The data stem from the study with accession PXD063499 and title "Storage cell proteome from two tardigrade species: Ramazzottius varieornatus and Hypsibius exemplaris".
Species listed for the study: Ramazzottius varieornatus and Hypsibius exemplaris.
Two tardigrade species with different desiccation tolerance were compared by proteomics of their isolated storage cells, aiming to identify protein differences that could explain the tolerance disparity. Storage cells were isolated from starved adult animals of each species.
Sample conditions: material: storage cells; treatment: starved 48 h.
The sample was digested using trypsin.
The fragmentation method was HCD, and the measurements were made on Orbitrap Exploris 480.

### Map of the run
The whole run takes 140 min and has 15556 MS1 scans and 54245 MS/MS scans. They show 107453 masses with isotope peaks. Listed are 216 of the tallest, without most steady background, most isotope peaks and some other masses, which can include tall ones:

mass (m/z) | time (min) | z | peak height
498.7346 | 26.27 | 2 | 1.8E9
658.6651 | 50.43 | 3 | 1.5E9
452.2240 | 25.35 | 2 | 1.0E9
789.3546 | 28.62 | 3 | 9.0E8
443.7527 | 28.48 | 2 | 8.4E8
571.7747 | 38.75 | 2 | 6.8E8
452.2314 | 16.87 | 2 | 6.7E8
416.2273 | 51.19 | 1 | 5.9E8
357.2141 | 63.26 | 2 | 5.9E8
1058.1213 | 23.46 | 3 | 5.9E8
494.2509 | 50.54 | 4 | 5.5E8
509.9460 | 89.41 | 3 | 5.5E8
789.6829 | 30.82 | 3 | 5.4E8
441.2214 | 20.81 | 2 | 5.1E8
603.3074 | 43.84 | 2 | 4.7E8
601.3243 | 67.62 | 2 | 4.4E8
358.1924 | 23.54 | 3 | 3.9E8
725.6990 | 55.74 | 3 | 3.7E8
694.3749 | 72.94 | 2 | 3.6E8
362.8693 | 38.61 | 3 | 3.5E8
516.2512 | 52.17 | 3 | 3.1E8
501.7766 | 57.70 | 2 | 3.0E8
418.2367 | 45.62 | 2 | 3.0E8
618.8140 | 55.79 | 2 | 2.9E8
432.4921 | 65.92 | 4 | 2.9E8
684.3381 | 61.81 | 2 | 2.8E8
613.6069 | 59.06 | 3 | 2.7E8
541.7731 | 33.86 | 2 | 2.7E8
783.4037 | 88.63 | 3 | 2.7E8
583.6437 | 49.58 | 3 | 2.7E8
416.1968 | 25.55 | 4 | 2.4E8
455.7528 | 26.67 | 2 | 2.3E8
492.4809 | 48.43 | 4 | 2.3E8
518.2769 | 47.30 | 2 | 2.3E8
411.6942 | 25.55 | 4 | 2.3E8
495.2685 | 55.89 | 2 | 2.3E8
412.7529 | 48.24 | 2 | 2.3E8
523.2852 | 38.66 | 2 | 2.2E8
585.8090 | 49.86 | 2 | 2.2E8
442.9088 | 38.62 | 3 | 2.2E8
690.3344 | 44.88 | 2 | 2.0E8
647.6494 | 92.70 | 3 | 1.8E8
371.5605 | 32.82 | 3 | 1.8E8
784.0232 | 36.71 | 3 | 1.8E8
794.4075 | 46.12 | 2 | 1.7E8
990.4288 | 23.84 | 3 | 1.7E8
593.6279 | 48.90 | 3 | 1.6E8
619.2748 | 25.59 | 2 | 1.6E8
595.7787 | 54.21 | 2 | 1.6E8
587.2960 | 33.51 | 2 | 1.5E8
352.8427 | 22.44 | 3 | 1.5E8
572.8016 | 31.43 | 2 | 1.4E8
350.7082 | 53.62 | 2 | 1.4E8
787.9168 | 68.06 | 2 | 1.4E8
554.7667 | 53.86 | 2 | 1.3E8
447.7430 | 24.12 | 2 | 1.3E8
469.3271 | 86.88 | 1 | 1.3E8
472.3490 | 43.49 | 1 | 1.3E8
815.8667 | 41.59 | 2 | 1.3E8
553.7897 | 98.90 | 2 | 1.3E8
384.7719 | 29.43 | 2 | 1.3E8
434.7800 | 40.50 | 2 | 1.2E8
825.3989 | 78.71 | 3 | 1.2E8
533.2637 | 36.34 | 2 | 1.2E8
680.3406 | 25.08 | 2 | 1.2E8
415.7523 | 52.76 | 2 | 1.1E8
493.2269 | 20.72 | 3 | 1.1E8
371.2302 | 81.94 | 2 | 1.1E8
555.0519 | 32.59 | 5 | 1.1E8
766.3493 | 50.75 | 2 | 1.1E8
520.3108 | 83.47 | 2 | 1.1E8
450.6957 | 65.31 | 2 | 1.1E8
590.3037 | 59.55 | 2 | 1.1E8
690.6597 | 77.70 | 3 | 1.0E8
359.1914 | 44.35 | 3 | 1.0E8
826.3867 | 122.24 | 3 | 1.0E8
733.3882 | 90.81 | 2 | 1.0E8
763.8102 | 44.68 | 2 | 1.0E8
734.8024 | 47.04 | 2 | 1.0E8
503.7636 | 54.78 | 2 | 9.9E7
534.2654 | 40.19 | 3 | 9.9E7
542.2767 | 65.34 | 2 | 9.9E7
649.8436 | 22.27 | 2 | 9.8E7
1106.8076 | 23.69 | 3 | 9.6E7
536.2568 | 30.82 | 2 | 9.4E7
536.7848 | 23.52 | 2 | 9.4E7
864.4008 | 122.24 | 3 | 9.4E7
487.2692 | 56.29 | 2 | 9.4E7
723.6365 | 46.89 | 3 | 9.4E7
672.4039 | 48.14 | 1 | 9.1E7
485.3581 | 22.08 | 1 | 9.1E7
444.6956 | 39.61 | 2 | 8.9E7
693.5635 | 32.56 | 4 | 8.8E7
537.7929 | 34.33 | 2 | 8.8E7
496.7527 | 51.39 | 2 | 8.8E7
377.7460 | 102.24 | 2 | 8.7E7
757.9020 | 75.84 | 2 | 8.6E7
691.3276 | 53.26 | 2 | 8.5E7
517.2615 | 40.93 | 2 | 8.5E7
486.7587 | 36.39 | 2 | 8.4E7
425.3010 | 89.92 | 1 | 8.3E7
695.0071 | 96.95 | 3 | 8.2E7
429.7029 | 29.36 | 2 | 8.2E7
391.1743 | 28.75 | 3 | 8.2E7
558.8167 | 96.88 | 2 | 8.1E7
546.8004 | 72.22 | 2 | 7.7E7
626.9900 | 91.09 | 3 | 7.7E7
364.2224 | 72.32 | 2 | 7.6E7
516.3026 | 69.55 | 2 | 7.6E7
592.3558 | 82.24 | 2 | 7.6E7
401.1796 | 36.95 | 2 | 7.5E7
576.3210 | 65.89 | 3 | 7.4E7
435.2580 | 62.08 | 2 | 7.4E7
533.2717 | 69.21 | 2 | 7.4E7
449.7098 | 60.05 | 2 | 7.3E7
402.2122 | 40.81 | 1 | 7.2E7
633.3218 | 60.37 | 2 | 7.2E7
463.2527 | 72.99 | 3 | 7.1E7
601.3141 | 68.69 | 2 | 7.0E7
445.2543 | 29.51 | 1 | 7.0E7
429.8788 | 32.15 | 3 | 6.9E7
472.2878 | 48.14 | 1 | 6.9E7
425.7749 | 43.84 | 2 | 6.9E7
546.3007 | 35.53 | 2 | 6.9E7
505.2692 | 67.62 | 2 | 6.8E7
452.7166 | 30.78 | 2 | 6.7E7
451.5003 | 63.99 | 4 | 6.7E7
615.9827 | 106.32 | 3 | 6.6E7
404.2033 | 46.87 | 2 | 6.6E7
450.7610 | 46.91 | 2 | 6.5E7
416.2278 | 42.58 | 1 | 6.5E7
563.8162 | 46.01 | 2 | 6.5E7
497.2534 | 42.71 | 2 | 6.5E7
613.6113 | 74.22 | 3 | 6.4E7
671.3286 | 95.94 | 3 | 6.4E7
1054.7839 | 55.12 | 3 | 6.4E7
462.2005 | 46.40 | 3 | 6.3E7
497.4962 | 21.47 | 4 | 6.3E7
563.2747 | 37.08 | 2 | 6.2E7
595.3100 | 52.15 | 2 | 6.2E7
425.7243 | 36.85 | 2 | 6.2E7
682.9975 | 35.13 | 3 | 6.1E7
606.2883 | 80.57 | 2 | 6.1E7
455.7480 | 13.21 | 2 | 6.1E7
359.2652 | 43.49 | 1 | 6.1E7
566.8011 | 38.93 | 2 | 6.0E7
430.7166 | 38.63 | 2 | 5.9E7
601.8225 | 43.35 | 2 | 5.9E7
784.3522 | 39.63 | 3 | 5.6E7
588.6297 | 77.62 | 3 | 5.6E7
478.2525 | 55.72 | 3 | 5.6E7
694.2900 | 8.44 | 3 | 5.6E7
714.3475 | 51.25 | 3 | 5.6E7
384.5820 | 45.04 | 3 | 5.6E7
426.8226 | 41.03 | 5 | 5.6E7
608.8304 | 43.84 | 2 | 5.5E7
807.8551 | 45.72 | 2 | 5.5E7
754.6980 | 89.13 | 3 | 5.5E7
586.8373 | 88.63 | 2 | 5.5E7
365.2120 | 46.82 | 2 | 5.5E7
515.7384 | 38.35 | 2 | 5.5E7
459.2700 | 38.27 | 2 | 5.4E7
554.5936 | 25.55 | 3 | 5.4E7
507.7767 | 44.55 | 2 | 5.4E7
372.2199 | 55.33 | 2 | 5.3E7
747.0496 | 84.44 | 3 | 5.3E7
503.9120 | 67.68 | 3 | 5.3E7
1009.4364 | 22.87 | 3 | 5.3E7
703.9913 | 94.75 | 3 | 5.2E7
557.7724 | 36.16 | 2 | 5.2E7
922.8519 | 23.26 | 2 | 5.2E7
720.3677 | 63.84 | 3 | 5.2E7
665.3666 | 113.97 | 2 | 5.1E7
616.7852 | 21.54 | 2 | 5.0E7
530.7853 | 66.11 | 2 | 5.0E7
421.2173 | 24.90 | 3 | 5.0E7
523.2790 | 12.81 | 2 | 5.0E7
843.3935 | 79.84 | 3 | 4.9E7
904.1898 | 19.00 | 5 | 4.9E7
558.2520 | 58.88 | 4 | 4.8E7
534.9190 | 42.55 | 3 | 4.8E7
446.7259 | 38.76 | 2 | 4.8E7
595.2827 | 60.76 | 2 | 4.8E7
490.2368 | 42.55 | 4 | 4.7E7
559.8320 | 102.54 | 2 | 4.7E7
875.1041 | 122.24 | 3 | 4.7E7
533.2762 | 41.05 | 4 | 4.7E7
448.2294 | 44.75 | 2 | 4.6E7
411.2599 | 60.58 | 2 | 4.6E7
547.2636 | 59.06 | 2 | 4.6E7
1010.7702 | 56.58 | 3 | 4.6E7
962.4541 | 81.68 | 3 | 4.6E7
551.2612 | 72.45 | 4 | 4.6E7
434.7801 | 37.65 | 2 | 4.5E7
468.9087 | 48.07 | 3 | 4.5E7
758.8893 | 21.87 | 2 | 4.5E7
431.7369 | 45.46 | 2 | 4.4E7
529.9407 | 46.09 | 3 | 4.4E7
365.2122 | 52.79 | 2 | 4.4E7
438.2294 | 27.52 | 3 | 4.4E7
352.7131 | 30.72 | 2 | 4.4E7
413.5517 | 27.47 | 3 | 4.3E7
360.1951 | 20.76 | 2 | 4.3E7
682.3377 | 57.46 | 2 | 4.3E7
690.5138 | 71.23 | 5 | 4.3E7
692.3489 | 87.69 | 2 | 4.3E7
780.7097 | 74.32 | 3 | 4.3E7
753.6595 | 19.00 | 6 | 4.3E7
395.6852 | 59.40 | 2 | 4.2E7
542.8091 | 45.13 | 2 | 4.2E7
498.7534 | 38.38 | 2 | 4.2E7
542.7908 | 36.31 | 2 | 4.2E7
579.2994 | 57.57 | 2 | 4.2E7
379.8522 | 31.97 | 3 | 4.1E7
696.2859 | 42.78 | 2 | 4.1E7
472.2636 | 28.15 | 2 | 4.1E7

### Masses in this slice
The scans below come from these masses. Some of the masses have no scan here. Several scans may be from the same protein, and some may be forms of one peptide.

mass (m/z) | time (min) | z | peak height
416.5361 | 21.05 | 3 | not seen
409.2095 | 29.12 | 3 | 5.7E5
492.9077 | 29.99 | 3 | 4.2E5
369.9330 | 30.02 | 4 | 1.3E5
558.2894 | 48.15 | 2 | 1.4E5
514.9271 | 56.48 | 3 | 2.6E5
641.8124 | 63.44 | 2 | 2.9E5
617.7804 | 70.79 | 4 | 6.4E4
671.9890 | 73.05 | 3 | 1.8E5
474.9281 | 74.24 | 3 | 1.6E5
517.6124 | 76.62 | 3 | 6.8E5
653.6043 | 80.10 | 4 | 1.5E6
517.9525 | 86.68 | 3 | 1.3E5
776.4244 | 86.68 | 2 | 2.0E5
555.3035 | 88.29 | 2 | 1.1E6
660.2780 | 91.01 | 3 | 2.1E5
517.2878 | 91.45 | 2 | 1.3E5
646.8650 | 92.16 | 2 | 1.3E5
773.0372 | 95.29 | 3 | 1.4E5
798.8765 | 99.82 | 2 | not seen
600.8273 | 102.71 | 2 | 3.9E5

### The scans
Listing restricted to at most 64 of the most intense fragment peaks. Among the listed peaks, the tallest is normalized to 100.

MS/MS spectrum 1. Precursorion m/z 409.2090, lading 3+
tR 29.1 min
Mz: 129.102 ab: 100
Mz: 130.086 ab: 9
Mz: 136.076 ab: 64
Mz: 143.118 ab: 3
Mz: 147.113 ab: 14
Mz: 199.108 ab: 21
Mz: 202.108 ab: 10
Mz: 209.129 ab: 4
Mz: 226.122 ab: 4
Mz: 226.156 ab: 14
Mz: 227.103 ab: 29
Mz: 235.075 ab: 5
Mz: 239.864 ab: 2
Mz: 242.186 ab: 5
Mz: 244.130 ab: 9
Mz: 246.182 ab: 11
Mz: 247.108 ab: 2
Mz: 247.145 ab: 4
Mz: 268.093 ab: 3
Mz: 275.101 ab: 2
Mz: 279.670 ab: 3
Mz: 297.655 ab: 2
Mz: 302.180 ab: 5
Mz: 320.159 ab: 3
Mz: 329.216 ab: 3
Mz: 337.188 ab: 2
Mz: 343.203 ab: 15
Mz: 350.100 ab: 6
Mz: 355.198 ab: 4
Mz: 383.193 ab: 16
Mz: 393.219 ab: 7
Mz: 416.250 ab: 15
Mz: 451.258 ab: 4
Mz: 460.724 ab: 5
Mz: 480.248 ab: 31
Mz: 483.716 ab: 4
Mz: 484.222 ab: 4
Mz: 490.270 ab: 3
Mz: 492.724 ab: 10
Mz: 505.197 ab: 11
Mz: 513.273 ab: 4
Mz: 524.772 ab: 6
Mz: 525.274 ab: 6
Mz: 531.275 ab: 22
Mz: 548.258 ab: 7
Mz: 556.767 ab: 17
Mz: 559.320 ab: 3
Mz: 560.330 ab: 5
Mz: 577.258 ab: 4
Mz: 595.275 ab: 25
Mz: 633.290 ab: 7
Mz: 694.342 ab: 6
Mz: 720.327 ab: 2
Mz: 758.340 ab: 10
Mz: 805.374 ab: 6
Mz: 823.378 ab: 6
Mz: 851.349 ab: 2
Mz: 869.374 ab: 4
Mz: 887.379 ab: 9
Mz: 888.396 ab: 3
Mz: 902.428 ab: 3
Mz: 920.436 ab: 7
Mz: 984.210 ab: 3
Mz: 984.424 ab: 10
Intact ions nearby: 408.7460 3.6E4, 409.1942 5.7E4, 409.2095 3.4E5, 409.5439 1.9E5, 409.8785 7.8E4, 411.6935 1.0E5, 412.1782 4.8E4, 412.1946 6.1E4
Explained peaks: 147.113 y1; 246.182 y2; 393.219 y3; 480.248 y4; 595.275 y5; 758.340 y6; 887.379 y7; 984.424 y8; 492.724 y8²⁺; 556.767 y9²⁺; 242.186 b2; 129.102 y1-H2O; 130.086 y1-NH3; 329.216 y3-CH4SO; 416.250 y4-CH4SO; 531.275 y5-CH4SO; 577.258 y5-H2O; 694.342 y6-CH4SO; 823.378 y7-CH4SO; 869.374 y7-H2O; 920.436 y8-CH4SO; 460.724 y8-CH4SO²⁺; 483.716 y8-H2O²⁺; 524.772 y9-CH4SO²⁺; 548.258 y9-NH3²⁺; 451.258 b4-NH3; 337.188 internal-KPE-H2O; 350.100 internal-DSM[Oxidation]; 355.198 internal-KPE; 505.197 internal-PEYD; 136.076 imm(Y); 484.222 y8-H2O²⁺ M+1; 525.274 y9-CH4SO²⁺ M+1
Leading candidate: LKPEYDSM[Oxidation]VK (confident)
From: Obg-like ATPase 1 (RvY_09244-1, A0A1D1V8L6)

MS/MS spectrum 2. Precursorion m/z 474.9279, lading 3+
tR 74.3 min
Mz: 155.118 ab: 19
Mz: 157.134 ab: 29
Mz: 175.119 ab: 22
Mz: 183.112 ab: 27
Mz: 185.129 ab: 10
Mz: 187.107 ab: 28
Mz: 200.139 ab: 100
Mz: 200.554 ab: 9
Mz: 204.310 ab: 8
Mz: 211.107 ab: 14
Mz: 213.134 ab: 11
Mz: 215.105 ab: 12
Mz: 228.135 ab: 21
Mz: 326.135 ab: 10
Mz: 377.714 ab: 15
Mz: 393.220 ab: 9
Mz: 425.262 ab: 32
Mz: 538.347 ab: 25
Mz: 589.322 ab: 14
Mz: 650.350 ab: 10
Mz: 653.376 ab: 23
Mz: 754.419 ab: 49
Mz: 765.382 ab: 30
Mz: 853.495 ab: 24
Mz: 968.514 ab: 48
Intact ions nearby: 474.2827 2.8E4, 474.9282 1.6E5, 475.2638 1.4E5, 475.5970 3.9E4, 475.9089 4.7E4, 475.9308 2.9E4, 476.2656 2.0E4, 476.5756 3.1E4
Explained peaks: 175.119 y1; 425.262 y3; 213.134 y3²⁺; 538.347 y4; 653.376 y5; 754.419 y6; 377.714 y6²⁺; 853.495 y7; 968.514 y8; 228.135 b2; 589.322 y10-H2O²⁺; 211.107 b2-NH3; 200.139 a2; 187.107 internal-VD-CO; 215.105 internal-VD
Leading candidate: NLQVDVTDIHIR (confident)
From: UBA domain-containing protein (RvY_06405-1, A0A1D1V837)

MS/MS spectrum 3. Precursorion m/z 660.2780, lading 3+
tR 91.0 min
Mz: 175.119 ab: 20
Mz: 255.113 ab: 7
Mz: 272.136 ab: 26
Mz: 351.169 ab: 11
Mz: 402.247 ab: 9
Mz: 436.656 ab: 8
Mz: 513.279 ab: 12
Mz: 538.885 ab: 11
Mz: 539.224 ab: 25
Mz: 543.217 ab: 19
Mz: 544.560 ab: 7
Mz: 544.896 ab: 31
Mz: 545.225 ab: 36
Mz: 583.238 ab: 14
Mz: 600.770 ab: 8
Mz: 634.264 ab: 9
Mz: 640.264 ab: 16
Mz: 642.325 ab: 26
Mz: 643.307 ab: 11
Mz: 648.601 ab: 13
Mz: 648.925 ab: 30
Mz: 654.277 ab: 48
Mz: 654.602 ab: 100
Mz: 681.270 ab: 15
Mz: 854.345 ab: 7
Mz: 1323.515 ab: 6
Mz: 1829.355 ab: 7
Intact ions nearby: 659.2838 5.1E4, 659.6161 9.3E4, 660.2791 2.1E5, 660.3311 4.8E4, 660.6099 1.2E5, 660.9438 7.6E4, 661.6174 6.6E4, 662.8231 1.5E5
Explained peaks: no assignments
Leading candidate: unassigned

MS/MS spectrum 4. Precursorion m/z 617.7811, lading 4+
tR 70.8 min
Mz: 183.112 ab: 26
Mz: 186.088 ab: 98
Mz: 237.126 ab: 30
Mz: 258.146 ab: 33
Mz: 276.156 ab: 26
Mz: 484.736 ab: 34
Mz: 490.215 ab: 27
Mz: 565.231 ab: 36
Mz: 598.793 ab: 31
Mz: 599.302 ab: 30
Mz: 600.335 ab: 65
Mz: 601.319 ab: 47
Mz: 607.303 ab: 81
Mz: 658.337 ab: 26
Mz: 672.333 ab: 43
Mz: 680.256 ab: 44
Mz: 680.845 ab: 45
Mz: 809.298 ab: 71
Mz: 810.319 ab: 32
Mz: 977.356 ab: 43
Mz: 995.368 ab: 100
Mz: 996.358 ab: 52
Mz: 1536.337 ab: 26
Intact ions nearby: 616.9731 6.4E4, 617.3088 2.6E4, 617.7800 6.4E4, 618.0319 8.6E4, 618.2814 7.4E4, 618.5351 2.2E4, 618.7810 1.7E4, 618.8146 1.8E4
Explained peaks: 276.156 y2; 565.231 y4; 680.256 y5; 809.298 y6; 995.368 y8; 186.088 b2; 607.303 b11²⁺; 680.845 b12²⁺; 258.146 y2-H2O; 977.356 y8-H2O; 484.736 b9-NH3²⁺; 598.793 b11-NH3²⁺
Leading candidate: ANIDSPHLHVEFIGEEDC[Carbamidomethyl]EEK (fairly confident)
From: Sulfite oxidase (RvY_08214, A0A1D1V7T1)

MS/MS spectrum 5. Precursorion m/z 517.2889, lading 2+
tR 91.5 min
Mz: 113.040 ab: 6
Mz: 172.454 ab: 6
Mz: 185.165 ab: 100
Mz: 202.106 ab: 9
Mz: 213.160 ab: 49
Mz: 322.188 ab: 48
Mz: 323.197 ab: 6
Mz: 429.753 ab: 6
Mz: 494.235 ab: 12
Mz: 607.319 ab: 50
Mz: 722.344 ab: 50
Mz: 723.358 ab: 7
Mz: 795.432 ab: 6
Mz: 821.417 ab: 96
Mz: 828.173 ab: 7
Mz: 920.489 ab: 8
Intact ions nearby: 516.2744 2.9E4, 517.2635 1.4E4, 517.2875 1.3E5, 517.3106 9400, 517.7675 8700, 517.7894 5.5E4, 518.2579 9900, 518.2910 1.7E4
Explained peaks: 322.188 y2; 494.235 y4; 607.319 y5; 722.344 y6; 821.417 y7; 920.489 y8; 213.160 b2; 185.165 a2
Leading candidate: LVVDLGDFR (confident)
From: UBA domain-containing protein (RvY_06405-1, A0A1D1V837)

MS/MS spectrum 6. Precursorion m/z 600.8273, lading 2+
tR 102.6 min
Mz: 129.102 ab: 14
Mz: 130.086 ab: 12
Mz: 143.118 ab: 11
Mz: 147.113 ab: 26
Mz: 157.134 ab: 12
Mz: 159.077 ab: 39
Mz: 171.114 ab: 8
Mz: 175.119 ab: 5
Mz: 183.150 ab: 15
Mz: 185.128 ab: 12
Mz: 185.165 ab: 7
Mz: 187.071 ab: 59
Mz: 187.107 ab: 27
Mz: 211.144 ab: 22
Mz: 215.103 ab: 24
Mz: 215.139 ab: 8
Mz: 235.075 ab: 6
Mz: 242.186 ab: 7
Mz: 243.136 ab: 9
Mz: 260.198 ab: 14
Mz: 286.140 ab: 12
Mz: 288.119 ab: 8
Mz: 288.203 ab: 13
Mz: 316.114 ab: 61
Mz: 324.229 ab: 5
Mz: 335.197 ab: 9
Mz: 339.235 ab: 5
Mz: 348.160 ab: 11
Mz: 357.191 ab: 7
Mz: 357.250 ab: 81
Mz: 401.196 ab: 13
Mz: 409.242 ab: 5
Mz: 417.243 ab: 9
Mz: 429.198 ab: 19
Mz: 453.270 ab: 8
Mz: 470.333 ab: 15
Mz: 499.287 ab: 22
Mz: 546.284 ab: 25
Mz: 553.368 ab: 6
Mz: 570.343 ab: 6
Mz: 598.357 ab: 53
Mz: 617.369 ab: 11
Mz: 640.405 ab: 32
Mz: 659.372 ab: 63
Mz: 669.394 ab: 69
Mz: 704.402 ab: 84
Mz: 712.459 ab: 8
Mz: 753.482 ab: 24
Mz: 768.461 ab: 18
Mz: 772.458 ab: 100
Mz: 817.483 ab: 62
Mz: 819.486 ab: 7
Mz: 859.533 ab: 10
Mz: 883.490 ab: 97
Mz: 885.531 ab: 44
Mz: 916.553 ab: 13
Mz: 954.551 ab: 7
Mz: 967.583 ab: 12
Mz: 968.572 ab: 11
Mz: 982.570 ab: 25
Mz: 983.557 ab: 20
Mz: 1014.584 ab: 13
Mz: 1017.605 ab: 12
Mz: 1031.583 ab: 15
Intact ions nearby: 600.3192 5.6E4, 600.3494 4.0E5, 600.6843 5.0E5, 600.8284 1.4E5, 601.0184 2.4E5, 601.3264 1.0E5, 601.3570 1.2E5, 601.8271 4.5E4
Explained peaks: 175.119 y1; 288.203 y2; 417.243 y3; 546.284 y4; 659.372 y5; 772.458 y6; 1014.584 y8; 187.071 b2; 316.114 b3; 429.198 b4; 499.287 y8-NH3²⁺; 159.077 a2; 288.119 a3
Leading candidate: DAEIILEELR (confident)
From: Obg-like ATPase 1 (RvY_09244-1, A0A1D1V8L6)
Further peaks fit a co-eluting peptide: KLEGAVAVDVLSM[Oxidation]LPLK (3+), giving 147.113 y1; 242.186 b2; 260.198 y2; 357.250 y3; 470.333 y4; 598.357 b6; 617.369 y5; 669.394 b7; 704.402 y6; 768.461 b8; 817.483 y7; 883.490 b9; 916.553 y8; 1031.583 y9

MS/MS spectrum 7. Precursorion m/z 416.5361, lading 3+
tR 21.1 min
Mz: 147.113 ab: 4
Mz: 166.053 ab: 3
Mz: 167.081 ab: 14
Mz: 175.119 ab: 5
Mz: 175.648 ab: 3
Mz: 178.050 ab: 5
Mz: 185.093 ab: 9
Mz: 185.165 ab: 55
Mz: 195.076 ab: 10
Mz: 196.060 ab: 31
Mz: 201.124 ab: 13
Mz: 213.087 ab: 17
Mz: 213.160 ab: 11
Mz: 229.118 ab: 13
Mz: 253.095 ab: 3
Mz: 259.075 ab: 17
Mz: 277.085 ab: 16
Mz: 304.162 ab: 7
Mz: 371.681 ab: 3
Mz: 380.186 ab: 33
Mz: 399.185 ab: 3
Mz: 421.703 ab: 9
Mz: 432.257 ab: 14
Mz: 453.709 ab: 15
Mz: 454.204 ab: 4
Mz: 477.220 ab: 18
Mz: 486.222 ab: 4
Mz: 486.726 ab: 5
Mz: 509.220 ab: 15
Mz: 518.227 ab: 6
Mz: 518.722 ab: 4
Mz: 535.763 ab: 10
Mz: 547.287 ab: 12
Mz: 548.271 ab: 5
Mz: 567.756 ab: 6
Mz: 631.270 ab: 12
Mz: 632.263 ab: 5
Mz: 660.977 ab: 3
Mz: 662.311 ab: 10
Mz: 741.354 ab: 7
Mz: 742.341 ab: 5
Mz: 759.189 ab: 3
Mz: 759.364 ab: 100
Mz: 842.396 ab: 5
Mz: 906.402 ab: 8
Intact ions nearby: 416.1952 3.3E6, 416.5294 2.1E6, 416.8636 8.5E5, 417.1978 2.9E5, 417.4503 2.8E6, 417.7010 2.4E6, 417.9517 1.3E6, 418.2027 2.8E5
Explained peaks: 147.113 y1; 432.257 y3; 547.287 y4; 662.311 y5; 759.364 y6; 380.186 y6²⁺; 906.402 y7; 453.709 y7²⁺; 518.227 y8²⁺; 567.756 y9²⁺; 213.160 b2; 741.354 y6-H2O; 742.341 y6-NH3; 421.703 y7-CH4SO²⁺; 509.220 y8-H2O²⁺; 535.763 y9-CH4SO²⁺; 185.165 a2; 185.093 internal-PD-CO; 201.124 internal-VE-CO; 213.087 internal-PD; 229.118 internal-VE; 259.075 internal-EM[Oxidation]-H2O; 277.085 internal-EM[Oxidation]
Leading candidate: LVEM[Oxidation]PDDERK (confident)
From: Obg-like ATPase 1 (RvY_09244-1, A0A1D1V8L6)

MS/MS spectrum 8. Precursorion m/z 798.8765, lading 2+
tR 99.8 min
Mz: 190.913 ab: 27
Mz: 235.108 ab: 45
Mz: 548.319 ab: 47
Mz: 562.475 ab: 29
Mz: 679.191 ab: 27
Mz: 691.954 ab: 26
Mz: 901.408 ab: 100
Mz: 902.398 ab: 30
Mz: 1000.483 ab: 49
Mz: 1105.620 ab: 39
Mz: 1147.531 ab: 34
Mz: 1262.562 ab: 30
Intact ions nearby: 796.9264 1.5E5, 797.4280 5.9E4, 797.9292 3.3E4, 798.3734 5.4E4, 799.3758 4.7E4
Explained peaks: 901.408 y7; 1000.483 y8; 1147.531 y9; 1262.562 y10; 235.108 b2
Leading candidate: FSVDFVYNDNFTK selected as M+1 (fairly confident)
From: Uncharacterized protein (RvY_04528-1, A0A1D1UVA2)

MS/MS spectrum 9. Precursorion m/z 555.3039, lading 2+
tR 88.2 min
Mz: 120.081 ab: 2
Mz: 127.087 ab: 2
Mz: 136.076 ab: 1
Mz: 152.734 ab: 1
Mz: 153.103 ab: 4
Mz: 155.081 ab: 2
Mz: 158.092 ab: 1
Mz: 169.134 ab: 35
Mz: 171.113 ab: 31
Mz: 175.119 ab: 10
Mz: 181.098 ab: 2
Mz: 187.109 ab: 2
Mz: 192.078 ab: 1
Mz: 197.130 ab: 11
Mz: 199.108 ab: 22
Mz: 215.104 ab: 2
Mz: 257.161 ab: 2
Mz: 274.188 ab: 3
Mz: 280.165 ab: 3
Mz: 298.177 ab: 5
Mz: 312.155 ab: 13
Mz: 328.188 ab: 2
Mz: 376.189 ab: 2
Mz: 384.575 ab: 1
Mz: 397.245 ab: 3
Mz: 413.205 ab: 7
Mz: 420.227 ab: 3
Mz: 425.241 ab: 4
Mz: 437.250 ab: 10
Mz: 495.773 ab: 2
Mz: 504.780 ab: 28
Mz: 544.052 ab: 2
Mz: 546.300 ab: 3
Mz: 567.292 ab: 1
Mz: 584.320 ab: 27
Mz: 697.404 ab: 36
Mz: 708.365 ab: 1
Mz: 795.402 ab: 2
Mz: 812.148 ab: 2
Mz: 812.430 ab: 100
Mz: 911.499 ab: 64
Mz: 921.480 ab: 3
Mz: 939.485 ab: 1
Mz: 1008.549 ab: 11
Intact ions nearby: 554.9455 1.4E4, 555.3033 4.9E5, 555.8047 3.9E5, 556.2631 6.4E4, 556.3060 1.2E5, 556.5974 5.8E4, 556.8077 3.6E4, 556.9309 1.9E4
Explained peaks: 175.119 y1; 274.188 y2; 437.250 y3; 584.320 y4; 697.404 y5; 812.430 y6; 911.499 y7; 1008.549 y8; 504.780 y8²⁺; 199.108 b2; 298.177 b3; 413.205 b4; 158.092 y1-NH3; 257.161 y2-NH3; 420.227 y3-NH3; 567.292 y4-NH3; 795.402 y6-NH3; 495.773 y8-H2O²⁺; 181.098 b2-H2O; 280.165 b3-H2O; 171.113 a2; 546.300 precursor-H2O²⁺; 169.134 internal-PV-CO; 187.109 internal-VD-CO; 197.130 internal-PV; 215.104 internal-VD; 312.155 internal-PVD; 328.188 internal-VDL; 376.189 internal-DLF; 425.241 internal-PVDL; 120.081 imm(F); 136.076 imm(Y)
Leading candidate: TPVDLFYVR (confident)
From: Sulfite oxidase (RvY_08214, A0A1D1V7T1)

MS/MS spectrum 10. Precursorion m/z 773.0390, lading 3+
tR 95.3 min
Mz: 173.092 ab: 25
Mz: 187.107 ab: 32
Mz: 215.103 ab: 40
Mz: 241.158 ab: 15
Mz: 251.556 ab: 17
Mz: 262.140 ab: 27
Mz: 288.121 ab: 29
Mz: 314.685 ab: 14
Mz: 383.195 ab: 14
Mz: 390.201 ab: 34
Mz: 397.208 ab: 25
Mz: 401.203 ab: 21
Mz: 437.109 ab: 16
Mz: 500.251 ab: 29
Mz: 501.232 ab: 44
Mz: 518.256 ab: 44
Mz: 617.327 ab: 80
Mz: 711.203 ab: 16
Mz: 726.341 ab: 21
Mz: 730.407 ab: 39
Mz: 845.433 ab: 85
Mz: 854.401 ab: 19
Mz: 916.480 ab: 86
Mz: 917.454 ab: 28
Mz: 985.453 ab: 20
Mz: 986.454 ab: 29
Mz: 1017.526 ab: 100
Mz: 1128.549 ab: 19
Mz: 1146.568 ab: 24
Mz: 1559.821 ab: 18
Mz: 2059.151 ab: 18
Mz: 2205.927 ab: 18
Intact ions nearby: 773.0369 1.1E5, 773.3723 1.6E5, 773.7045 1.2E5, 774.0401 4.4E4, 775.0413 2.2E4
Explained peaks: 262.140 y2; 390.201 y3; 518.256 y4; 617.327 y5; 730.407 y6; 845.433 y7; 916.480 y8; 1017.526 y9; 1146.568 y10; 215.103 b2; 401.203 b4; 985.453 b10; 500.251 y4-H2O; 501.232 y4-NH3; 1128.549 y10-H2O; 383.195 b4-H2O; 187.107 a2; 173.092 internal-TA; 288.121 internal-TAD
Leading candidate: VDVSLNNGADWETADLVQQDK (confident)
From: Sulfite oxidase (RvY_08214, A0A1D1V7T1)

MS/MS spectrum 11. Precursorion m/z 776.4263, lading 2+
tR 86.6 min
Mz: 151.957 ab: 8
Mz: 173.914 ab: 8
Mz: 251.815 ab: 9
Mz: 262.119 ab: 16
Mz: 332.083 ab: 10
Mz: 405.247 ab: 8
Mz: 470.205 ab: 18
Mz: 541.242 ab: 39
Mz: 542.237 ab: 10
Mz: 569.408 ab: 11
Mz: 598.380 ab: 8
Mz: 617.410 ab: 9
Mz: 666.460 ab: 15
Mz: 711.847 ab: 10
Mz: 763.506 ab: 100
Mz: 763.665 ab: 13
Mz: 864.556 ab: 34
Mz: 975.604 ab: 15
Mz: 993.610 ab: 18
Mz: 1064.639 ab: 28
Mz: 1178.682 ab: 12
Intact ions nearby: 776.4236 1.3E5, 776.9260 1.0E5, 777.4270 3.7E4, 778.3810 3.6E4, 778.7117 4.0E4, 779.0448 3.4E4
Explained peaks: 569.408 y5; 666.460 y6; 763.506 y7; 864.556 y8; 993.610 y9; 1064.639 y10; 1178.682 y11; 975.604 y9-H2O; 470.205 b4-H2O; 541.242 b5-H2O; 262.119 internal-FN
Leading candidate: EPFNAETPPPLLVK (confident)
From: Sulfite oxidase (RvY_08214, A0A1D1V7T1)

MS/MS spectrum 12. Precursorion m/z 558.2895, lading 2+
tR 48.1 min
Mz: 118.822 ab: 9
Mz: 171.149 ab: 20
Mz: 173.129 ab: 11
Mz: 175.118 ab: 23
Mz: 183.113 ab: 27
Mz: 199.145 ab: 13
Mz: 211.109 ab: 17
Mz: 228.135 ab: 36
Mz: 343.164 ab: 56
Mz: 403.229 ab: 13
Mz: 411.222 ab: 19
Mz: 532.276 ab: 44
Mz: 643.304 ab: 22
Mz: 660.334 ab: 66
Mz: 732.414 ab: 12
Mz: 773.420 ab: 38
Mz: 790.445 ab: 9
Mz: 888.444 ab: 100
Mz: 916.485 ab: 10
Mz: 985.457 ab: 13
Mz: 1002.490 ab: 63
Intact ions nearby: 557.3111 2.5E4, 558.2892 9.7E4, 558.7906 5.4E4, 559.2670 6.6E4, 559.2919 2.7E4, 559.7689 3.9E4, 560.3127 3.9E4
Explained peaks: 175.118 y1; 403.229 y3; 532.276 y4; 660.334 y5; 773.420 y6; 888.444 y7; 1002.490 y8; 228.135 b2; 343.164 b3; 643.304 y5-NH3; 985.457 y8-NH3; 211.109 b2-NH3
Leading candidate: LNDLQEVER (confident)
From: UBA domain-containing protein (RvY_06405-1, A0A1D1V837)

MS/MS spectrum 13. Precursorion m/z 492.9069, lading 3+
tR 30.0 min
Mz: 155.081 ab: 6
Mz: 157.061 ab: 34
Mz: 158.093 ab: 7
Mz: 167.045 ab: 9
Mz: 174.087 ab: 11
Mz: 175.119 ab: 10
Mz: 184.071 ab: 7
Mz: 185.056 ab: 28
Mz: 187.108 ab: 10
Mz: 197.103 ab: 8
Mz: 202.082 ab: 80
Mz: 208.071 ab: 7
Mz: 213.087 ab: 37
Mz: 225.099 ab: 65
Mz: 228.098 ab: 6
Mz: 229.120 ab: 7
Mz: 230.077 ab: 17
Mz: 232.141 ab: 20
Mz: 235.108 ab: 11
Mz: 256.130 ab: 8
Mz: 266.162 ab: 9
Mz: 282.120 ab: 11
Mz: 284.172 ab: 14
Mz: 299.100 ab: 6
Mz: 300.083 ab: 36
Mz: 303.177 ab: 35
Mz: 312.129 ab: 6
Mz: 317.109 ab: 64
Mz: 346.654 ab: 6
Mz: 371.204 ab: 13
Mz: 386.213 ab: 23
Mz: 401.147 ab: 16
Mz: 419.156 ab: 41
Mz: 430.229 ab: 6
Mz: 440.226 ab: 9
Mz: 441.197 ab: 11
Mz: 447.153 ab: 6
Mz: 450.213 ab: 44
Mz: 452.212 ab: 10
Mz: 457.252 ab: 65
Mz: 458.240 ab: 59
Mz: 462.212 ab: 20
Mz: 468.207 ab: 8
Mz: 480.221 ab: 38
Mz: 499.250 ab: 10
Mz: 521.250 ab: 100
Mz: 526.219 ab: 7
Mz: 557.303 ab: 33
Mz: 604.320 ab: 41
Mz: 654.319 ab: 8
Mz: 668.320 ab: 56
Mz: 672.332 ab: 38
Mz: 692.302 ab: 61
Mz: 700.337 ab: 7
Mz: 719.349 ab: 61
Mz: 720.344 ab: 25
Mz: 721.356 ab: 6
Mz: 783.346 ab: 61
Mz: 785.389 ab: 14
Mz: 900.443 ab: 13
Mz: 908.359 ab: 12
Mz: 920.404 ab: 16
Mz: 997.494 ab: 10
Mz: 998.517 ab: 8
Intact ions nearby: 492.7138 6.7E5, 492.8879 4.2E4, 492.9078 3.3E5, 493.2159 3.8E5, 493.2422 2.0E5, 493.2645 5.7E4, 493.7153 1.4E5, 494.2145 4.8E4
Explained peaks: 284.172 y2; 371.204 y3; 458.240 y4; 557.303 y5; 672.332 y6; 900.443 y8; 997.494 y9; 499.250 y9²⁺; 225.099 b2; 282.120 b3; 480.221 b5; 692.302 b7; 346.654 b7²⁺; 920.404 b9; 266.162 y2-H2O; 440.226 y4-H2O; 654.319 y6-H2O; 462.212 b5-H2O; 197.103 a2; 256.130 internal-GPT; 312.129 internal-SSH; 441.197 internal-PDLD
Leading candidate: SHGPTPDLDVSSHK (confident)
From: Sulfite oxidase (RvY_08214, A0A1D1V7T1)
Further peaks fit a co-eluting peptide: SNDFAM[Oxidation]AGR (2+), giving 175.119 y1; 202.082 b2; 232.141 y2; 303.177 y3; 317.109 b3; 450.213 y4; 521.250 y5; 668.320 y6; 783.346 y7

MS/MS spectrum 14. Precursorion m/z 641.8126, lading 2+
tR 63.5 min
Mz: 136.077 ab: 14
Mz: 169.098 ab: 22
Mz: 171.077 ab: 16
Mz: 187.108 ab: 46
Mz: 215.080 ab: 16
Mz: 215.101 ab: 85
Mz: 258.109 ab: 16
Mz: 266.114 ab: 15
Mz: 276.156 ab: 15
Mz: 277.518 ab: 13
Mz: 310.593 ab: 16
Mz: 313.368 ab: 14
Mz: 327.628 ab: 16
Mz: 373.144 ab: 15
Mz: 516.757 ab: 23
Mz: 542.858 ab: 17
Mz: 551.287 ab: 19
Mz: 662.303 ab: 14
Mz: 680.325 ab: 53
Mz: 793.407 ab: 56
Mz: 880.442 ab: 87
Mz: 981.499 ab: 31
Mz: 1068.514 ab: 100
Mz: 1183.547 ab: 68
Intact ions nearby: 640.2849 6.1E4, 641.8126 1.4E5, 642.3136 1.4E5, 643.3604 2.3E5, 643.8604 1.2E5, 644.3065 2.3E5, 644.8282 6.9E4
Explained peaks: 276.156 y2; 551.287 y4; 680.325 y5; 793.407 y6; 880.442 y7; 981.499 y8; 1068.514 y9; 1183.547 y10; 215.101 b2; 662.303 y5-H2O; 187.108 a2; 258.109 internal-EQ
Leading candidate: VDSTSIEQFEK (confident)
From: J domain-containing protein (RvY_01572-1, A0A1D1UH27)

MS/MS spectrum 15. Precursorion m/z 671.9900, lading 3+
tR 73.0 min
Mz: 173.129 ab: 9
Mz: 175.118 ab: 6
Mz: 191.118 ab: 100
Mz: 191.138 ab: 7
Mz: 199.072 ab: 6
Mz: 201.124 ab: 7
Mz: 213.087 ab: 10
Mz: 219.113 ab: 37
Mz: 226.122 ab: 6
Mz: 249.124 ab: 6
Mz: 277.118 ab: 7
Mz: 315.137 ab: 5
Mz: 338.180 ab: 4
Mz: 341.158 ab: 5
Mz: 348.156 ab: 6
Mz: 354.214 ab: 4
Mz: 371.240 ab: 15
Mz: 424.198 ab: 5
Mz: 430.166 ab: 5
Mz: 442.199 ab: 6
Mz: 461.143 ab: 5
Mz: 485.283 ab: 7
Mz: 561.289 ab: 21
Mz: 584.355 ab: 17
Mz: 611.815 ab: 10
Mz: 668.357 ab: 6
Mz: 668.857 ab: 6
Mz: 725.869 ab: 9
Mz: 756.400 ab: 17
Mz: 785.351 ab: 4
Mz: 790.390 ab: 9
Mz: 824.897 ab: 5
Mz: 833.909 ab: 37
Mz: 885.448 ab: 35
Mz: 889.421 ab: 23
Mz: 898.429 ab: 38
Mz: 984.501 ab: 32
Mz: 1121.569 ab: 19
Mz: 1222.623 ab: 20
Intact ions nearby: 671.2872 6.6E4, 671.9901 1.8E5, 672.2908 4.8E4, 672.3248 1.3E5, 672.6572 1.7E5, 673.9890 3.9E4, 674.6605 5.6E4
Explained peaks: 175.118 y1; 371.240 y3; 485.283 y4; 584.355 y5; 756.400 y7; 885.448 y8; 984.501 y9; 1121.569 y10; 561.289 y10²⁺; 1222.623 y11; 611.815 y11²⁺; 668.357 y12²⁺; 725.869 y13²⁺; 790.390 y14²⁺; 833.909 y15²⁺; 898.429 y16²⁺; 219.113 b2; 348.156 b3; 354.214 y3-NH3; 824.897 y15-H2O²⁺; 889.421 y16-H2O²⁺; 191.118 a2; 249.124 internal-FE-CO; 277.118 internal-FE; 338.180 internal-THV; 668.857 y12²⁺ M+1
Leading candidate: AFESEDITHVEGDVNPVR (confident)
From: Obg-like ATPase 1 (RvY_09244-1, A0A1D1V8L6)

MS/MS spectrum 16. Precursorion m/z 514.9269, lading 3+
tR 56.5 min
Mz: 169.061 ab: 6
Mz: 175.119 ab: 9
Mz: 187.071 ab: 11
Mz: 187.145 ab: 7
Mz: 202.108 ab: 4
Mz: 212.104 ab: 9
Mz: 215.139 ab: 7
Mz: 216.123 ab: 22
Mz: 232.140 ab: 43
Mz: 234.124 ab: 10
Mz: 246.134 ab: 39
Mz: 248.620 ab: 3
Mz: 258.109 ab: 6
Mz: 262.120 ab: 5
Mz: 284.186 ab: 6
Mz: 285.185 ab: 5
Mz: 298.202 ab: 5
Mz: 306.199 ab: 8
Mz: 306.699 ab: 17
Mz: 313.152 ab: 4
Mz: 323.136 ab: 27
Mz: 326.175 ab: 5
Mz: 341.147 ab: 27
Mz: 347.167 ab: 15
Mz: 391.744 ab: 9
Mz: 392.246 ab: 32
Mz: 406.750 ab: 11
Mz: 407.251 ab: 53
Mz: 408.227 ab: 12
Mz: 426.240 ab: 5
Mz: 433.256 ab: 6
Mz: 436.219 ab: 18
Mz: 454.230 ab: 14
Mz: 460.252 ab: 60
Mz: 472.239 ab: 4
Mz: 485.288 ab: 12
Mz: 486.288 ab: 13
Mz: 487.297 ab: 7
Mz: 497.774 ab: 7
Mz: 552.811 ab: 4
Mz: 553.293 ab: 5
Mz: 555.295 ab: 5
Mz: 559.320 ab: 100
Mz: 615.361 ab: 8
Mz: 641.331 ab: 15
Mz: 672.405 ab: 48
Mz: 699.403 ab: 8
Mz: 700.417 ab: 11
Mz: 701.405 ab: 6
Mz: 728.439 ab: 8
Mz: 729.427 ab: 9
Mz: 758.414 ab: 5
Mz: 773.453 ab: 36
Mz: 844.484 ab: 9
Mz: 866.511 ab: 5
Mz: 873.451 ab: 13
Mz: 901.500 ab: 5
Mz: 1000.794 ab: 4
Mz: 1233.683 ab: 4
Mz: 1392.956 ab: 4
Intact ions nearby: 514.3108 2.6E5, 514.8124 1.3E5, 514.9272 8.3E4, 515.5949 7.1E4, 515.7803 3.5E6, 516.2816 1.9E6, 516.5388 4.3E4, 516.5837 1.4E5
Explained peaks: 175.119 y1; 487.297 y4; 615.361 y5; 728.439 y6; 433.256 y7²⁺; 497.774 y8²⁺; 555.295 y9²⁺; 641.331 y11²⁺; 262.120 b2; 234.124 a2
Leading candidate: NFTADEHIQQLAR (fairly confident)
From: UBA domain-containing protein (RvY_06405-1, A0A1D1V837)
Further peaks fit a co-eluting peptide: EGATLVLDGR (2+), giving 187.071 b2; 232.140 y2; 258.109 b3; 347.167 y3; 460.252 y4; 472.239 b5; 559.320 y5; 672.405 y6; 773.453 y7

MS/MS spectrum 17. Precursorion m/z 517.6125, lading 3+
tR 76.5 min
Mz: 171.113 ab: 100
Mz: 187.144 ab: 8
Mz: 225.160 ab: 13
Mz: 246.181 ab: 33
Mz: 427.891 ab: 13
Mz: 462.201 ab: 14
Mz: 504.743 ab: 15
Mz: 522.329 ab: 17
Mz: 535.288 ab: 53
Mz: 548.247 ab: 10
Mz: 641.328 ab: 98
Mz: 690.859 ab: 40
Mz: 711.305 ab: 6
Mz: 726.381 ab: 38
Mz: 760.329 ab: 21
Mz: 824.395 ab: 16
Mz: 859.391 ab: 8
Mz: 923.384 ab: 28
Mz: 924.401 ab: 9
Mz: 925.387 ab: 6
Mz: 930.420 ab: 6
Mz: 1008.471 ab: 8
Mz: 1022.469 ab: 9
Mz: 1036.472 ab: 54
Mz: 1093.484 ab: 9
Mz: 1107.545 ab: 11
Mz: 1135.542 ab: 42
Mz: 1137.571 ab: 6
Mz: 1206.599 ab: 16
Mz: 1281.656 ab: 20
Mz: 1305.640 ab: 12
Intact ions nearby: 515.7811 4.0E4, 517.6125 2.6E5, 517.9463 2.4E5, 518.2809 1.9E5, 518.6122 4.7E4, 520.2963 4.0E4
Explained peaks: 246.181 y2; 522.329 y4; 535.288 y8²⁺; 1281.656 y10; 641.328 y10²⁺; 427.891 y10³⁺; 690.859 y11²⁺; 726.381 y12²⁺; 171.113 b2; 1305.640 b11; 548.247 internal-DERF; 760.329 internal-PDERFD
Leading candidate: VAVPDERFDYLVK (confident)
From: Obg-like ATPase 1 (RvY_09244-1, A0A1D1V8L6)

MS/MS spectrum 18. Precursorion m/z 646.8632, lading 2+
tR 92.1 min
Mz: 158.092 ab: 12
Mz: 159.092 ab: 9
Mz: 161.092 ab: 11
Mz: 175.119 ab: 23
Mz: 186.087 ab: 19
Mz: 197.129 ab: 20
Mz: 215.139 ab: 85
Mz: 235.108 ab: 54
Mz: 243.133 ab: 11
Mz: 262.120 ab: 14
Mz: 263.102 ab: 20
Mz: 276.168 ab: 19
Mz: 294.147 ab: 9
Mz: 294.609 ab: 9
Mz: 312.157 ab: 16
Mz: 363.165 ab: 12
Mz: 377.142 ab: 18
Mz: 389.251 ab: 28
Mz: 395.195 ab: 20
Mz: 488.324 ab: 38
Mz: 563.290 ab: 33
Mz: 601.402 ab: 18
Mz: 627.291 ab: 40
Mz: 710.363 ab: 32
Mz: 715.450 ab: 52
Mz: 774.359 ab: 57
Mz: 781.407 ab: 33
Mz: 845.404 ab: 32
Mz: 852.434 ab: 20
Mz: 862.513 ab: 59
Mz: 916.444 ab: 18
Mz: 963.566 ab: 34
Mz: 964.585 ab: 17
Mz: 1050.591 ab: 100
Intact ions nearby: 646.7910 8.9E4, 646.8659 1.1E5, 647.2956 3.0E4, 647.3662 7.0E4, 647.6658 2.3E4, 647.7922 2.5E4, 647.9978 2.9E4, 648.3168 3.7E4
Explained peaks: 175.119 y1; 276.168 y2; 389.251 y3; 488.324 y4; 601.402 y5; 715.450 y6; 862.513 y7; 963.566 y8; 1050.591 y9; 243.133 b2; 158.092 y1-NH3; 312.157 b3-H2O; 215.139 a2; 262.120 internal-FN; 363.165 internal-TFN
Leading candidate: ELSTFNLVITR (confident)
From: UBA domain-containing protein (RvY_06405-1, A0A1D1V837)

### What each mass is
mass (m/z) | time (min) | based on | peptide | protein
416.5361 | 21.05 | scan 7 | LVEM[Oxidation]PDDERK | Obg-like ATPase 1 (A0A1D1V8L6)
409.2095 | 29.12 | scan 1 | LKPEYDSM[Oxidation]VK | Obg-like ATPase 1 (A0A1D1V8L6)
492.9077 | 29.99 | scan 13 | SHGPTPDLDVSSHK | Sulfite oxidase (A0A1D1V7T1)
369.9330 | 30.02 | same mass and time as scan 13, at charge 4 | SHGPTPDLDVSSHK | Sulfite oxidase (A0A1D1V7T1)
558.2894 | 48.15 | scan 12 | LNDLQEVER | UBA domain-containing protein (A0A1D1V837)
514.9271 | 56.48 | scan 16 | NFTADEHIQQLAR | UBA domain-containing protein (A0A1D1V837)
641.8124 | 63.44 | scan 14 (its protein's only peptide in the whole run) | VDSTSIEQFEK | J domain-containing protein (A0A1D1UH27) (rests on one peptide)
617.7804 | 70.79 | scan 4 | ANIDSPHLHVEFIGEEDC[Carbamidomethyl]EEK | Sulfite oxidase (A0A1D1V7T1)
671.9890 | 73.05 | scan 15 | AFESEDITHVEGDVNPVR | Obg-like ATPase 1 (A0A1D1V8L6)
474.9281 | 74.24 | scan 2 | NLQVDVTDIHIR | UBA domain-containing protein (A0A1D1V837)
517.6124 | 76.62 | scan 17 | VAVPDERFDYLVK | Obg-like ATPase 1 (A0A1D1V8L6)
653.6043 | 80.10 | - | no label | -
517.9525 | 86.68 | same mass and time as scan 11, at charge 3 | EPFNAETPPPLLVK | Sulfite oxidase (A0A1D1V7T1)
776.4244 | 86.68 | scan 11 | EPFNAETPPPLLVK | Sulfite oxidase (A0A1D1V7T1)
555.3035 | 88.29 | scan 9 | TPVDLFYVR | Sulfite oxidase (A0A1D1V7T1)
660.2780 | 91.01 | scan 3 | no label | -
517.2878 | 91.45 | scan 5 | LVVDLGDFR | UBA domain-containing protein (A0A1D1V837)
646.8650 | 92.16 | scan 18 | ELSTFNLVITR | UBA domain-containing protein (A0A1D1V837)
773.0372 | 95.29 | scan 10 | VDVSLNNGADWETADLVQQDK | Sulfite oxidase (A0A1D1V7T1)
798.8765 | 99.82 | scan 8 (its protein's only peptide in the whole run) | FSVDFVYNDNFTK selected as M+1 | Uncharacterized protein (A0A1D1UVA2) (rests on one peptide)
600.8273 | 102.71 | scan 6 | DAEIILEELR | Obg-like ATPase 1 (A0A1D1V8L6)

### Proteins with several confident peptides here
- Scans 1, 6, 7, 15 and 17: 5 peptides of Obg-like ATPase 1 (RvY_09244-1, A0A1D1V8L6). These scans cover residues 64-76, 126-153, 179-188 and 270-279 of its 397 residues.
- Scans 2, 5, 12, 16 and 18: 5 peptides of UBA domain-containing protein (RvY_06405-1, A0A1D1V837). These scans cover residues 151-162, 407-417, 692-700, 1969-1981 and 2976-2984 of its 3416 residues.
- Scans 4, 9, 10, 11 and 13: 5 peptides of Sulfite oxidase (RvY_08214, A0A1D1V7T1). These scans cover residues 27-40, 44-66, 142-162 and 297-317 of its 384 residues.